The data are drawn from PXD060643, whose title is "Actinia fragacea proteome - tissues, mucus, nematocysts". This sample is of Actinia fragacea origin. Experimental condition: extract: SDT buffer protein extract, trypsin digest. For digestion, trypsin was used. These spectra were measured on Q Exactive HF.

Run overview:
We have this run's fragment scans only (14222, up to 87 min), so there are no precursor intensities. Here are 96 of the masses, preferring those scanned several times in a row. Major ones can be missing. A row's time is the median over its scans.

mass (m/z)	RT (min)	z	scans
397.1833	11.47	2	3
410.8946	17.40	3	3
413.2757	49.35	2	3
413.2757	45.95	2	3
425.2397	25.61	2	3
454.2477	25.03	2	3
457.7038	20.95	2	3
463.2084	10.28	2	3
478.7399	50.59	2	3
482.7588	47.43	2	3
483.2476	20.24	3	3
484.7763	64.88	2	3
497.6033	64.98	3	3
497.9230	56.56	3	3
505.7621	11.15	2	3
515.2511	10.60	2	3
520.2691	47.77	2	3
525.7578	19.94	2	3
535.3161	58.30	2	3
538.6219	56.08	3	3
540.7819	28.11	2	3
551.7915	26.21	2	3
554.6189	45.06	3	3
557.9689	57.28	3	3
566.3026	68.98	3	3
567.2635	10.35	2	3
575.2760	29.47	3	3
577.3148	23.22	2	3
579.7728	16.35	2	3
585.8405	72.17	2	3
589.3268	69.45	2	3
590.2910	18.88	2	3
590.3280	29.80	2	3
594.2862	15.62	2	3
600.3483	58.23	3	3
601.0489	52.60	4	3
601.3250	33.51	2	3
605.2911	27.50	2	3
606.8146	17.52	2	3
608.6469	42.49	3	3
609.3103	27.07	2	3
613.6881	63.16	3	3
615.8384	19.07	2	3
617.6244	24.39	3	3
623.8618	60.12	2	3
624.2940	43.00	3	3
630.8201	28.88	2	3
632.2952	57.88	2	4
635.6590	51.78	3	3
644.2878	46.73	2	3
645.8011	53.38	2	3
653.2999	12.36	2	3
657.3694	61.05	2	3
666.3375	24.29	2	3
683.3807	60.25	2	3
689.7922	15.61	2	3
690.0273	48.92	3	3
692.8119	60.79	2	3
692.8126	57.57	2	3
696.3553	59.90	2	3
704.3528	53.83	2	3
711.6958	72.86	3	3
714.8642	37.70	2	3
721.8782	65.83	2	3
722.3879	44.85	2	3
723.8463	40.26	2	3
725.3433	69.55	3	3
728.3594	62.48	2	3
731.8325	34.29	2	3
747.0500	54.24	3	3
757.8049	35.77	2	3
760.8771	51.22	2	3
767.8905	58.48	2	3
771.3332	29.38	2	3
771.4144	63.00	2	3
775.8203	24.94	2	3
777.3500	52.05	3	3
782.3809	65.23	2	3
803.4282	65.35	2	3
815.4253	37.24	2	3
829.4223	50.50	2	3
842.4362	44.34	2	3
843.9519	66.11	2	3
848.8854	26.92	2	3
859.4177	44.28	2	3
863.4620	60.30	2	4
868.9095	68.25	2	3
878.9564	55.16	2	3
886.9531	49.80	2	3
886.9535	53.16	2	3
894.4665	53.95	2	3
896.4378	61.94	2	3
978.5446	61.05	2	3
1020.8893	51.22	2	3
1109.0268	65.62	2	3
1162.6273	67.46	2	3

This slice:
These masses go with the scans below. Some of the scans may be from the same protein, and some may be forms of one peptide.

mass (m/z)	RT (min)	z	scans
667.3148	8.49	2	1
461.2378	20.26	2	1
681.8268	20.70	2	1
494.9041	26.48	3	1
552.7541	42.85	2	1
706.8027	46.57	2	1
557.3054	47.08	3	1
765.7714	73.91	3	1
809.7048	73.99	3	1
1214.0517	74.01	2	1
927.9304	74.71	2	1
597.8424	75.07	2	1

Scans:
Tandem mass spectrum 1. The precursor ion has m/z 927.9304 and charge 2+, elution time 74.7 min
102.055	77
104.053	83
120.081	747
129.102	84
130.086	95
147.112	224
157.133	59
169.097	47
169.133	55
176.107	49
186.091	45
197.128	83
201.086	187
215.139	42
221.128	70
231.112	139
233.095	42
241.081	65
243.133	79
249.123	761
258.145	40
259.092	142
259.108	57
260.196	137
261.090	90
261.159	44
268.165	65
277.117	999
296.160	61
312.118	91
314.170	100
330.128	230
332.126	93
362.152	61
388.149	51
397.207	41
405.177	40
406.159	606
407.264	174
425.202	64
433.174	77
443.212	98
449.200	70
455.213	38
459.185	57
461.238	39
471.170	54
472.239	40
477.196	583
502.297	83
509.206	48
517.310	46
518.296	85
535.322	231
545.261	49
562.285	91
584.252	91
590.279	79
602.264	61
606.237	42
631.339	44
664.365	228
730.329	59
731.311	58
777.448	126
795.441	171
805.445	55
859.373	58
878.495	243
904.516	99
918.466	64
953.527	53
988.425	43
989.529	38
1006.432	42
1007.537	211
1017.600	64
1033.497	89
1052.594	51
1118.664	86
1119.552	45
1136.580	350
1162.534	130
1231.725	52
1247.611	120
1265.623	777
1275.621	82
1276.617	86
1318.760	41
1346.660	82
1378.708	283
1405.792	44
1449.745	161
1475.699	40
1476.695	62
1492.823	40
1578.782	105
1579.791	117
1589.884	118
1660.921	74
Matches: {"FTMEALEDTWENLQK": "high, 99%"}
Matched peaks: y(1) (147.112), y(4) (502.297), y(5) (631.339), y(7) (918.466), y(8) (1033.497), y(9) (1162.534), y(10) (1275.621), y(11) (1346.660), y(12) (1475.699), b(2) (249.123), b(4) (509.206), y(1)-H2O (129.102), y(1)-NH3 (130.086), y(2)-NH3 (258.145), b(2)-H2O (231.112), b(3)-H2O (362.152), a(2) (221.128), internal EAL-H2O (296.160), internal EAL (314.170), internal MEA (332.126), internal TMEA (433.174), internal EALE (443.212), immonium E (102.055), immonium M (104.053), immonium F (120.081), y(10) M+1 (1276.617), y(12) M+1 (1476.695)

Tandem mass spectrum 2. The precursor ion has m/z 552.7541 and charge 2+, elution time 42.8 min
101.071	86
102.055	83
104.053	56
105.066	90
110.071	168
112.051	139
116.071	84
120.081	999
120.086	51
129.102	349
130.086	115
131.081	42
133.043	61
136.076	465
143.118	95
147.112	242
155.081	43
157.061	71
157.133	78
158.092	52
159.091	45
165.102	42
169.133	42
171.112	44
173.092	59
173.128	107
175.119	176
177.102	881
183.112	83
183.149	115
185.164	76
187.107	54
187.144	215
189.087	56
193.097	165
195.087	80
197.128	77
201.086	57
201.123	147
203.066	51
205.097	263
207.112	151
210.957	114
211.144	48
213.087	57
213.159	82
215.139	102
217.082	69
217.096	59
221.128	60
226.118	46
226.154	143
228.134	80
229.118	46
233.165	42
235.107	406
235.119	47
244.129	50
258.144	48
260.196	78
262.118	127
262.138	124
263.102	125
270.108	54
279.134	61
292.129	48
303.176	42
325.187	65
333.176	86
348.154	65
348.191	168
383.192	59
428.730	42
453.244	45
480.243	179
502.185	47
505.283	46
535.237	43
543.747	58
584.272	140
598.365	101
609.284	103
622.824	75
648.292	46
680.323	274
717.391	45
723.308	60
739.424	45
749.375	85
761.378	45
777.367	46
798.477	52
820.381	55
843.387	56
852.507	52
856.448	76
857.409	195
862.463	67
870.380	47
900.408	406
Matches: {"GFGYAEFADK": "high, 99%"}
Matched peaks: y(1) (147.112), y(2) (262.138), y(3) (333.176), y(4) (480.243), y(5) (609.284), y(6) (680.323), y(7) (843.387), y(8) (900.408), b(2) (205.097), b(3) (262.118), y(1)-H2O (129.102), y(1)-NH3 (130.086), y(2)-H2O (244.129), a(2) (177.102), parent-H2O^2 (543.747), internal GYA (292.129), internal AEF (348.154), immonium E (102.055), immonium F (120.081), immonium Y (136.076)

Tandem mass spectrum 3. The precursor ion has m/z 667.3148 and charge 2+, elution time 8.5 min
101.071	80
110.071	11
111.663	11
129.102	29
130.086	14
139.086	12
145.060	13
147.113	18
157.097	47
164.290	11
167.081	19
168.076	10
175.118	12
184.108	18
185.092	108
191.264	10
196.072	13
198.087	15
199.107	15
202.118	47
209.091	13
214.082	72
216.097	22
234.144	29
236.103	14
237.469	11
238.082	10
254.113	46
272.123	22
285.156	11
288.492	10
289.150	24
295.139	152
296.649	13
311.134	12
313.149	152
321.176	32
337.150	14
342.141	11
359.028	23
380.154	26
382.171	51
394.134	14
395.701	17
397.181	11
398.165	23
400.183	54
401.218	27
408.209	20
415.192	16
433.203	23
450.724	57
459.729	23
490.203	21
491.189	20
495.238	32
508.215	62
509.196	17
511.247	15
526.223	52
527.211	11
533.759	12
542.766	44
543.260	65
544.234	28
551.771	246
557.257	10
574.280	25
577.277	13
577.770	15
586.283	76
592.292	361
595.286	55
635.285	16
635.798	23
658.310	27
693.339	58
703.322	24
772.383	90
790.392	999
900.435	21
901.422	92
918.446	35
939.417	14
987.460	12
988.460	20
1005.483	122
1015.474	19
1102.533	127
Matches: {"GSSPSQPTPSSSSK": "high, 99%"}
Matched peaks: y(1) (147.113), y(2) (234.144), y(3) (321.176), y(4) (408.209), y(5) (495.238), y(6) (592.292), y(7) (693.339), y(8) (790.392), y(8)^2 (395.701), y(9) (918.446), y(9)^2 (459.729), y(10) (1005.483), y(11) (1102.533), y(11)^2 (551.771), y(12)^2 (595.286), b(2) (145.060), b(6) (544.234), y(1)-H2O (129.102), y(1)-NH3 (130.086), y(6)-H2O (574.280), y(8)-H2O (772.383), y(9)-H2O (900.435), y(9)-NH3 (901.422), y(9)-H2O^2 (450.724), y(10)-NH3 (988.460), y(11)-H2O^2 (542.766), y(11)-NH3^2 (543.260), y(12)-H2O^2 (586.283), b(3)-H2O (214.082), b(4)-H2O (311.134), b(5)-H2O (398.165), b(6)-H2O (526.223), b(6)-NH3 (527.211), parent-H2O^2 (658.310), internal SP-CO (157.097), internal SP-H2O (167.081), internal SP (185.092), internal SQ-H2O (198.087), internal PT (199.107), internal SQ (216.097), internal SSP-H2O (254.113), internal SSP (272.123), internal PSQ-H2O (295.139), internal PSQ (313.149), internal SPSQ (400.183), internal PSQPT (511.247), internal PTPSSS (557.257), immonium Q (101.071)

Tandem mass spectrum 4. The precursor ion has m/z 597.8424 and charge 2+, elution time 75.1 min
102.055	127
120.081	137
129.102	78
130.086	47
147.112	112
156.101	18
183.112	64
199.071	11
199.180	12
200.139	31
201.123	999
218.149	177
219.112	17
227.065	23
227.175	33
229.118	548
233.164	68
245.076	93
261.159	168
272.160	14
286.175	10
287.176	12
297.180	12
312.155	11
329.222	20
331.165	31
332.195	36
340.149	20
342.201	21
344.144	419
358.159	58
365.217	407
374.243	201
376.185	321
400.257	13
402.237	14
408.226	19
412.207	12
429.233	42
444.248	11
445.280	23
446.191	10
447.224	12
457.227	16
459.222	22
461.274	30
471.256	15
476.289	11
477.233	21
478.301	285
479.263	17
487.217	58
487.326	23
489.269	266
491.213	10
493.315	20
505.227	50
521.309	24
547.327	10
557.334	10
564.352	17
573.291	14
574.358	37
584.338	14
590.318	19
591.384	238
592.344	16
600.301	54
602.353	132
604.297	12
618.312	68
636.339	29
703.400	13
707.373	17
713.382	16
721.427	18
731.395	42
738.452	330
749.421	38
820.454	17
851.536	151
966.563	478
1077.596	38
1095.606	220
Matches: {"VEDLFLLFAK": "high, 99%"}
Matched peaks: y(1) (147.112), y(2) (218.149), y(3) (365.217), y(4) (478.301), y(5) (591.384), y(6) (738.452), y(7) (851.536), y(8) (966.563), y(9) (1095.606), b(2) (229.118), b(3) (344.144), b(4) (457.227), b(5) (604.297), y(1)-H2O (129.102), y(1)-NH3 (130.086), y(2)-H2O (200.139), y(4)-NH3 (461.274), y(5)-NH3 (574.358), y(6)-NH3 (721.427), y(9)-H2O (1077.596), a(2) (201.123), a(4) (429.233), internal LL-CO (199.180), internal FA (219.112), internal ED-H2O (227.065), internal LL (227.175), internal LF-CO (233.164), internal ED (245.076), internal LF (261.159), internal LFA (332.195), internal EDL-H2O (340.149), internal EDL (358.159), internal LFL (374.243), internal DLF (376.185), internal LLFA (445.280), internal LFLL (487.326), internal DLFL (489.269), internal EDLF (505.227), internal FLLF (521.309), immonium E (102.055), immonium F (120.081)

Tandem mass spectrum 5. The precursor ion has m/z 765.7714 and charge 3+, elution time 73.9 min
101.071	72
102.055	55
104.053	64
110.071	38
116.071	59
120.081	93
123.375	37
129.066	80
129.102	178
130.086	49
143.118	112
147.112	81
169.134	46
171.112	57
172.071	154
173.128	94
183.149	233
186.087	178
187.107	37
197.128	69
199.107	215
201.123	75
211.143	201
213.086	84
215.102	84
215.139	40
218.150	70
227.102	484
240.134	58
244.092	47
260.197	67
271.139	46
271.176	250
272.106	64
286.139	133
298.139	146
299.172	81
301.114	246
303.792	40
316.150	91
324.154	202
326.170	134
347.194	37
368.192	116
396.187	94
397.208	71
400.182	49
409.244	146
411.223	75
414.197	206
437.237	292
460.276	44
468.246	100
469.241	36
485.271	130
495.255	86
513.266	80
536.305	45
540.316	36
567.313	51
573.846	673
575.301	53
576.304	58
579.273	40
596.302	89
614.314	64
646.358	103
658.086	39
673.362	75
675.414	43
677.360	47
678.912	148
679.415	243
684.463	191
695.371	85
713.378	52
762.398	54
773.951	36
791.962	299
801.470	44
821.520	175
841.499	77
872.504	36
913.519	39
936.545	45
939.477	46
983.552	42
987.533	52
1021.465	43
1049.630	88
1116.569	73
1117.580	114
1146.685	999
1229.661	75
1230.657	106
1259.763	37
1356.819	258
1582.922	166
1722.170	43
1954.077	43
Matches: {"GAGLDVTVPEPIPLDHPLLTLK": "high, 99%"}
Matched peaks: y(1) (147.112), y(2) (260.197), y(6) (684.463), y(7) (821.520), y(8) (936.545), y(9) (1049.630), y(10) (1146.685), y(10)^2 (573.846), y(11) (1259.763), y(12) (1356.819), y(12)^2 (678.912), y(14) (1582.922), y(14)^2 (791.962), y(15)^2 (841.499), b(2) (129.066), b(3) (186.087), b(4) (299.172), b(5) (414.197), b(6) (513.266), b(7) (614.314), b(8) (713.378), b(10) (939.477), y(1)-H2O (129.102), y(1)-NH3 (130.086), b(5)-H2O (396.187), b(6)-H2O (495.255), b(7)-H2O (596.302), b(8)-H2O (695.371), a(2) (101.071), a(4) (271.176), a(6) (485.271), internal GL-CO (143.118), internal VP-CO (169.134), internal GL (171.112), internal VT-CO (173.128), internal PI-CO (183.149), internal DV-CO (187.107), internal VP (197.128), internal PE-CO (199.107), internal VT (201.123), internal PI (211.143), internal DV (215.102), internal LT (215.139), internal PE (227.102), internal GLD (286.139), internal DVT-H2O (298.139), internal DVT (316.150), internal PEP (324.154), internal VPE (326.170), internal PEPI (437.237), internal PIPLD (536.305), internal PIPLDH (673.362), immonium E (102.055), immonium H (110.071), y(12)^2 M+1 (679.415)

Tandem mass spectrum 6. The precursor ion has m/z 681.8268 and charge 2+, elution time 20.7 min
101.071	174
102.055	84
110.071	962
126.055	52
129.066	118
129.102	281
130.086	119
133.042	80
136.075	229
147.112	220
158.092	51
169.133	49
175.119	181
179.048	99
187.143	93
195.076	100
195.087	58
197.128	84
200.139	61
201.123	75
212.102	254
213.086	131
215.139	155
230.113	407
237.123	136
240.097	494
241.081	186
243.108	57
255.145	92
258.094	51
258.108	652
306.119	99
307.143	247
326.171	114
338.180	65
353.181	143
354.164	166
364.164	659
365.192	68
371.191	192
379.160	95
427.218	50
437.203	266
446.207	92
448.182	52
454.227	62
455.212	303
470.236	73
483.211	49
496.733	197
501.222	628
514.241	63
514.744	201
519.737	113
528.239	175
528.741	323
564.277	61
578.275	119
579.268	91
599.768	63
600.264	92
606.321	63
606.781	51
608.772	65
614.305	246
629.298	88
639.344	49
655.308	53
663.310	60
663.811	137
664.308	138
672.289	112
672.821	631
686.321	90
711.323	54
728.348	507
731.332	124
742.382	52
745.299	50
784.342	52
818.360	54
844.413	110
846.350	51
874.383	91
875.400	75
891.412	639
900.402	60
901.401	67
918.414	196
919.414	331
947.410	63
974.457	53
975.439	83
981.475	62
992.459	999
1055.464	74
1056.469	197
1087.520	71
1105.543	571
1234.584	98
Matches: no peptide assigned

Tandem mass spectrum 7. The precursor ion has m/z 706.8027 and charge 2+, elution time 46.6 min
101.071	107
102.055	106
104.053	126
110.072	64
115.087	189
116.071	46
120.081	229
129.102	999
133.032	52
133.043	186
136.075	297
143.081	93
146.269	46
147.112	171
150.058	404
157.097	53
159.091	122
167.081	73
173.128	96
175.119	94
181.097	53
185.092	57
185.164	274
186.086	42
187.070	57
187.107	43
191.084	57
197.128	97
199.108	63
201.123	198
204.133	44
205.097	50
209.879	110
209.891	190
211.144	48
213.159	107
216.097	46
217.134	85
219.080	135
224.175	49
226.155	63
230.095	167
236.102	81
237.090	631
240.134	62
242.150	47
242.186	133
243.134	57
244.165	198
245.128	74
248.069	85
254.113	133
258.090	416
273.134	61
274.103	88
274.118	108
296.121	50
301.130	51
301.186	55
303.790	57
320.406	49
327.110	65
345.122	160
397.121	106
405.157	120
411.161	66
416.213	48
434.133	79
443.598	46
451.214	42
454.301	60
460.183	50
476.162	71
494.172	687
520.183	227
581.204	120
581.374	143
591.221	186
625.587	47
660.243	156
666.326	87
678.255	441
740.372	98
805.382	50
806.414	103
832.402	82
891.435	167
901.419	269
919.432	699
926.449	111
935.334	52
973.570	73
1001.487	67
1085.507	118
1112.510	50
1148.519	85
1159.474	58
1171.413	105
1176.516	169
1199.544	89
Matches: {"KLPFC(+57.02)DASPC(+57.02)SM": "high, 99%"}
Matched peaks: y(1) (150.058), y(2) (237.090), y(3) (397.121), y(4) (494.172), y(5) (581.204), y(10) (1171.413), b(2) (242.186), b(7) (832.402), b(8) (919.432), b(10) (1176.516), y(2)-H2O (219.080), y(4)-H2O (476.162), b(2)-H2O (224.175), b(8)-H2O (901.419), b(8)-H2O^2 (451.214), a(8) (891.435), a(10) (1148.519), internal DAS (274.103), internal SPC(+57.02)-H2O (327.110), internal SPC(+57.02) (345.122), internal PFC(+57.02) (405.157), internal C(+57.02)DAS (434.133), internal PFC(+57.02)D (520.183), internal PFC(+57.02)DA (591.221), internal PFC(+57.02)DAS (678.255), immonium M (104.053), immonium F (120.081), immonium C(cam) (133.043)

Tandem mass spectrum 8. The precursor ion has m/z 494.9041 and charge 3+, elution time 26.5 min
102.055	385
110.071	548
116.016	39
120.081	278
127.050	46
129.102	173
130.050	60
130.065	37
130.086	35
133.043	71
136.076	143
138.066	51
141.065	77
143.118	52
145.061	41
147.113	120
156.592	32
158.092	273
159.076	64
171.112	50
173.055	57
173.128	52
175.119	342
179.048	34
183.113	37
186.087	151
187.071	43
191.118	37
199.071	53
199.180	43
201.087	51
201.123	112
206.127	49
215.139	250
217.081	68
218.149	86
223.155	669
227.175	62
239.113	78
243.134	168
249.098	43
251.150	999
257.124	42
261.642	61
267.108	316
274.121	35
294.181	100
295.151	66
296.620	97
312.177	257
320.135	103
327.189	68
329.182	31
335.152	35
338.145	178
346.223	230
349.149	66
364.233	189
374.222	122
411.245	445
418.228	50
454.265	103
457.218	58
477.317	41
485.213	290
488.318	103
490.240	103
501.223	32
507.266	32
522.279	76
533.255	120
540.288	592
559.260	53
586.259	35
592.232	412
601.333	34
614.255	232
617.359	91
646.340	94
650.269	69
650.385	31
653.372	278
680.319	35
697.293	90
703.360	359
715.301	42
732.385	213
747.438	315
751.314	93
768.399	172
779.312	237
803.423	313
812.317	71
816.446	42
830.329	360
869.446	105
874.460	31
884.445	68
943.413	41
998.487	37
Matches: {"HEAFETDLEVHR": "high, 99%"}
Matched peaks: y(1) (175.119), y(2) (312.177), y(2)^2 (156.592), y(3) (411.245), y(3)^2 (206.127), y(4) (540.288), y(5) (653.372), y(5)^2 (327.189), y(6) (768.399), y(7) (869.446), y(8) (998.487), b(2) (267.108), b(3) (338.145), b(4) (485.213), b(5) (614.255), b(6) (715.301), b(7) (830.329), b(8) (943.413), y(1)-NH3 (158.092), y(2)-NH3 (295.151), y(4)-H2O (522.279), y(4)-H2O^2 (261.642), b(2)-H2O (249.098), b(3)-H2O (320.135), b(6)-H2O (697.293), b(6)-H2O^2 (349.149), b(7)-H2O (812.317), a(2) (239.113), a(4) (457.218), a(5) (586.259), internal TD-H2O (199.071), internal EA (201.087), internal LE-CO (215.139), internal TD (217.081), internal LE (243.134), immonium E (102.055), immonium H (110.071), immonium F (120.081)

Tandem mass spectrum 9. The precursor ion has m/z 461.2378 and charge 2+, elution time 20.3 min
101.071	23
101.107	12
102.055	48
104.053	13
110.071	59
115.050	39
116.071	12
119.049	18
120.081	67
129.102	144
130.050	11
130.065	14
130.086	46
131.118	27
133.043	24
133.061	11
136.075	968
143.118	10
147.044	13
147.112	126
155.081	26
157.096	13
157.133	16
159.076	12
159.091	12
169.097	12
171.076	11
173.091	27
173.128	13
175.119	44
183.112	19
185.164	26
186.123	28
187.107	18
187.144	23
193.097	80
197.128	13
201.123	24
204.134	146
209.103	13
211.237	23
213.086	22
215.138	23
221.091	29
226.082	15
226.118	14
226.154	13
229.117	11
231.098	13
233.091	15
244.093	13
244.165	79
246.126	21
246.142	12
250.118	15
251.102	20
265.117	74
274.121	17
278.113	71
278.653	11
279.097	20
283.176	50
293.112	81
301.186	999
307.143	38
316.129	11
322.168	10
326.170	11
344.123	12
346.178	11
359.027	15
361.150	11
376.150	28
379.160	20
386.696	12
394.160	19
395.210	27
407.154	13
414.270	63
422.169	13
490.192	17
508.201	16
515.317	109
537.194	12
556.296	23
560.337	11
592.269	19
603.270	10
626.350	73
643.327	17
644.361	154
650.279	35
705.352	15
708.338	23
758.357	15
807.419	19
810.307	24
Matches: {"GGYETIPGK": "high, 99%"}
Matched peaks: y(1) (147.112), y(2) (204.134), y(3) (301.186), y(4) (414.270), y(5) (515.317), y(6) (644.361), y(7) (807.419), b(2) (115.050), b(3) (278.113), b(4) (407.154), b(5) (508.201), y(1)-H2O (129.102), y(1)-NH3 (130.086), y(2)-H2O (186.123), y(2)-NH3 (187.107), y(3)-H2O (283.176), y(6)-H2O (626.350), y(7)-H2O^2 (395.210), b(5)-H2O (490.192), b(6)-H2O (603.270), a(3) (250.118), a(4) (379.160), internal PG (155.081), internal TI-CO (187.144), internal GY-CO (193.097), internal TI-H2O (197.128), internal ET-H2O (213.086), internal TI (215.138), internal GY (221.091), internal ET (231.098), internal YE-CO (265.117), internal YE (293.112), internal YET-H2O (376.150), internal YET (394.160), immonium K (101.107), immonium E (102.055), immonium Y (136.075)

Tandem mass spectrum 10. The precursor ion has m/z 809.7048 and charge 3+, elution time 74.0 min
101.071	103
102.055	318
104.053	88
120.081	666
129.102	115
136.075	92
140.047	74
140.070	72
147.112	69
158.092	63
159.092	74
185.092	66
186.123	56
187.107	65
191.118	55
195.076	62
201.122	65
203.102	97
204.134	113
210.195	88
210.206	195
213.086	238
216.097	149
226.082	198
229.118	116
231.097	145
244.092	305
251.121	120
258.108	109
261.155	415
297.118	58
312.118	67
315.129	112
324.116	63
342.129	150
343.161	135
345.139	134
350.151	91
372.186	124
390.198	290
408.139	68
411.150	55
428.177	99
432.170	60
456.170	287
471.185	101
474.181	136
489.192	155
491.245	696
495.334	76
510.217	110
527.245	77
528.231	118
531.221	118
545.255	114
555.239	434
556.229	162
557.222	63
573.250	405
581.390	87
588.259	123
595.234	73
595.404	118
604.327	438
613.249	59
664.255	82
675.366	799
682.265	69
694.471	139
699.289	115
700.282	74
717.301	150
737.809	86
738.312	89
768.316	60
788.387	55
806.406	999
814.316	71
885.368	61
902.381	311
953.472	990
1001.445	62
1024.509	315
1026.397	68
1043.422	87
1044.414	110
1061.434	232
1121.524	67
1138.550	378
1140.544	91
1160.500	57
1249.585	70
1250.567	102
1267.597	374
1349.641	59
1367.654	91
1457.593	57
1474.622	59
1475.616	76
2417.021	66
Matches: {"ETENVGSSQEVENAFMALTEGGK": "high, 99%"}
Matched peaks: y(1) (147.112), y(2) (204.134), y(3) (261.155), y(4) (390.198), y(5) (491.245), y(6) (604.327), y(7) (675.366), y(8) (806.406), y(9) (953.472), y(10) (1024.509), y(11) (1138.550), y(12) (1267.597), b(2) (231.097), b(4) (474.181), b(5) (573.250), b(7) (717.301), b(10) (1061.434), b(11) (1160.500), b(14) (1474.622), y(1)-H2O (129.102), y(2)-H2O (186.123), y(2)-NH3 (187.107), y(4)-H2O (372.186), y(8)-H2O (788.387), y(11)-NH3 (1121.524), y(12)-H2O (1249.585), y(12)-NH3 (1250.567), y(13)-NH3 (1349.641), b(2)-H2O (213.086), b(3)-H2O (342.129), b(4)-H2O (456.170), b(5)-H2O (555.239), b(6)-NH3 (613.249), b(7)-H2O (699.289), b(7)-NH3 (700.282), b(10)-H2O (1043.422), b(10)-NH3 (1044.414), b(14)-NH3 (1457.593), a(1) (102.055), a(2) (203.102), a(5) (545.255), internal EV-CO (201.122), internal SQ (216.097), internal EN-H2O (226.082), internal EV (229.118), internal EN (244.092), internal QE (258.108), internal ENA-H2O (297.118), internal ENA (315.129), internal ENV (343.161), internal TEN (345.139), internal AFM (350.151), internal SSQE (432.170), immonium Q (101.071), immonium M (104.053), immonium F (120.081), b(14) M+1 (1475.616)

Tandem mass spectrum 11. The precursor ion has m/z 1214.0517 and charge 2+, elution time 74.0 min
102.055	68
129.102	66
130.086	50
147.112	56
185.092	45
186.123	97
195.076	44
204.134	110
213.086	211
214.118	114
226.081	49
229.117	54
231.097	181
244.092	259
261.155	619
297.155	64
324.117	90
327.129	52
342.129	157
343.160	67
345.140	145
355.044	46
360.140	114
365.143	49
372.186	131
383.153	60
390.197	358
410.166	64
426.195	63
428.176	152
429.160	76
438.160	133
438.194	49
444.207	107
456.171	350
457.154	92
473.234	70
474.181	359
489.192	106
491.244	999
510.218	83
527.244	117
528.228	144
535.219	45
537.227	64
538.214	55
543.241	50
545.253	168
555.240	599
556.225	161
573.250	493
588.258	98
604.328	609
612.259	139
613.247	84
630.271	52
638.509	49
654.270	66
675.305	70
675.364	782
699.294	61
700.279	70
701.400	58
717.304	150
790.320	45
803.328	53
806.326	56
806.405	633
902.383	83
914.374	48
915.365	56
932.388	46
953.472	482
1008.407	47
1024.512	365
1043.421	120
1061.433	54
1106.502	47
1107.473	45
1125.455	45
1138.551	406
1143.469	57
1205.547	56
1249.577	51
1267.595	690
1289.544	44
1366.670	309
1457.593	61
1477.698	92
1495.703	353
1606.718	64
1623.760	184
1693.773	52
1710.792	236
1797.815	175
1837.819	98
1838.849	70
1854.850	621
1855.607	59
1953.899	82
Same neutral mass as scan 10, in a different charge state and at about the same time. Shared peaks include that scan's y(5), y(6), y(7), y(8), y(9), y(10), y(11) and y(12).
Matches: {"ETENVGSSQEVENAFMALTEGGK": "high, 99%"}
Matched peaks: y(1) (147.112), y(2) (204.134), y(3) (261.155), y(4) (390.197), y(5) (491.244), y(6) (604.328), y(7) (675.364), y(8) (806.405), y(9) (953.472), y(10) (1024.512), y(11) (1138.551), y(12) (1267.595), y(13) (1366.670), y(14) (1495.703), y(15) (1623.760), y(16) (1710.792), y(17) (1797.815), y(18) (1854.850), y(19) (1953.899), b(2) (231.097), b(3) (360.140), b(4) (474.181), b(5) (573.250), b(6) (630.271), b(7) (717.304), b(9) (932.388), b(10) (1061.433), b(12) (1289.544), y(1)-H2O (129.102), y(1)-NH3 (130.086), y(2)-H2O (186.123), y(4)-H2O (372.186), y(5)-H2O (473.234), y(12)-H2O (1249.577), y(14)-H2O (1477.698), y(16)-NH3 (1693.773), y(18)-NH3 (1837.819), b(2)-H2O (213.086), b(3)-H2O (342.129), b(4)-H2O (456.171), b(4)-NH3 (457.154), b(5)-H2O (555.240), b(5)-NH3 (556.225), b(6)-H2O (612.259), b(6)-NH3 (613.247), b(7)-H2O (699.294), b(7)-NH3 (700.279), b(9)-H2O (914.374), b(9)-NH3 (915.365), b(10)-H2O (1043.421), b(11)-NH3 (1143.469), b(14)-NH3 (1457.593), a(1) (102.055), a(5) (545.253), internal NV (214.118), internal EN-H2O (226.081), internal EV (229.117), internal EN (244.092), internal TEN-H2O (327.129), internal ENV (343.160), internal TEN (345.140), internal TENV (444.207)

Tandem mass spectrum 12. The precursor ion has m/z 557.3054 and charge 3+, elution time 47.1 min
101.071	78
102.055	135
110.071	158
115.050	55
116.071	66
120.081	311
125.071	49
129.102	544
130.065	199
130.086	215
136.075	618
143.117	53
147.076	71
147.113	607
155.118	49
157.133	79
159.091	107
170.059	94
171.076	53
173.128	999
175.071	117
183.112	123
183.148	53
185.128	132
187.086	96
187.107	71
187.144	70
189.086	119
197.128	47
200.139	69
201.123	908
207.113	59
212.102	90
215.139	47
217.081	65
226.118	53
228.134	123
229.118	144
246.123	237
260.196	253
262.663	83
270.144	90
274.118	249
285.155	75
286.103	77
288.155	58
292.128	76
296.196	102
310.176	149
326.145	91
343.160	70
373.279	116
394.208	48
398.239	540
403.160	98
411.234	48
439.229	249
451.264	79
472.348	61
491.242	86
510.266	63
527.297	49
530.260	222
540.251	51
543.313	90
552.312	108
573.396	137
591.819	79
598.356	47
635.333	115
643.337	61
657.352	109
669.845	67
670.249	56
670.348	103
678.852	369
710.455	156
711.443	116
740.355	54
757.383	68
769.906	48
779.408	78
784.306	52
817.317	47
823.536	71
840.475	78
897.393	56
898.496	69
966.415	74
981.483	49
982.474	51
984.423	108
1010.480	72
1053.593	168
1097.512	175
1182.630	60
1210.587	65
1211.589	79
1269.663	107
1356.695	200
Matches: {"SLISSPMEVFYRLK": "fairly high, 85%", "anything else": "very low, 15%"}
Matched peaks: y(1) (147.113), y(2) (260.196), y(9) (1182.630), y(9)^2 (591.819), y(10) (1269.663), y(10)^2 (635.333), y(11) (1356.695), y(11)^2 (678.852), b(2) (201.123), y(1)-H2O (129.102), y(1)-NH3 (130.086), y(3)-NH3^2 (200.139), y(11)-H2O^2 (669.845), b(2)-H2O (183.112), b(3)-H2O (296.196), a(2) (173.128), internal ISS-H2O (270.144), internal ISS (288.155), immonium E (102.055), immonium F (120.081), immonium Y (136.075), y(11)-H2O^2 M+1 (670.348)

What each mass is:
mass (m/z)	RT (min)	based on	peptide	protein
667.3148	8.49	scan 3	GSSPSQPTPSSSSK	Protein PRRC1-like (A0A6P8HYT2)
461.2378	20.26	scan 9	GGYETIPGK	Uncharacterized protein LOC116288165 isoform X2 (A0A6P8H5N4)
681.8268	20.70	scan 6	no label	-
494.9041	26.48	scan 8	HEAFETDLEVHR	Spectrin alpha chain, non-erythrocytic 1-like (A0A6P8J9G7)
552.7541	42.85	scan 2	GFGYAEFADK	Eukaryotic translation initiation factor 4B-like isoform X1 (A0A6P8I5I8)
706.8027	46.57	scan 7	KLPFC(+57.02)DASPC(+57.02)SM	Counting factor 60-like (A0A6P8I8L1)
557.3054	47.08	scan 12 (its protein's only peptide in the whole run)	SLISSPMEVFYRLK	E3 ubiquitin-protein ligase rnf213-alpha-like (A0A6P8H0F0) (rests on one peptide)
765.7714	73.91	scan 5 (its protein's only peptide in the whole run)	GAGLDVTVPEPIPLDHPLLTLK	Glyoxylate reductase/hydroxypyruvate reductase (A0A6P8H3Z9) (rests on one peptide)
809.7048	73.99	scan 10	ETENVGSSQEVENAFMALTEGGK	Spectrin alpha chain, non-erythrocytic 1-like (A0A6P8J9G7)
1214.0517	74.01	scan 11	ETENVGSSQEVENAFMALTEGGK	Spectrin alpha chain, non-erythrocytic 1-like (A0A6P8J9G7)
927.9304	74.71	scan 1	FTMEALEDTWENLQK	Spectrin alpha chain, non-erythrocytic 1-like (A0A6P8J9G7)
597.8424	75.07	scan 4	VEDLFLLFAK	Spectrin alpha chain, non-erythrocytic 1-like (A0A6P8J9G7)

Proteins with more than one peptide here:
- Scans 1, 4, 8, 10 and 11: 4 peptides of Spectrin alpha chain, non-erythrocytic 1-like (LOC116308157, A0A6P8J9G7, Actinia tenebrosa). These scans cover residues 1858-1869, 2035-2044, 2116-2130 and 2339-2361 of its 2414 residues.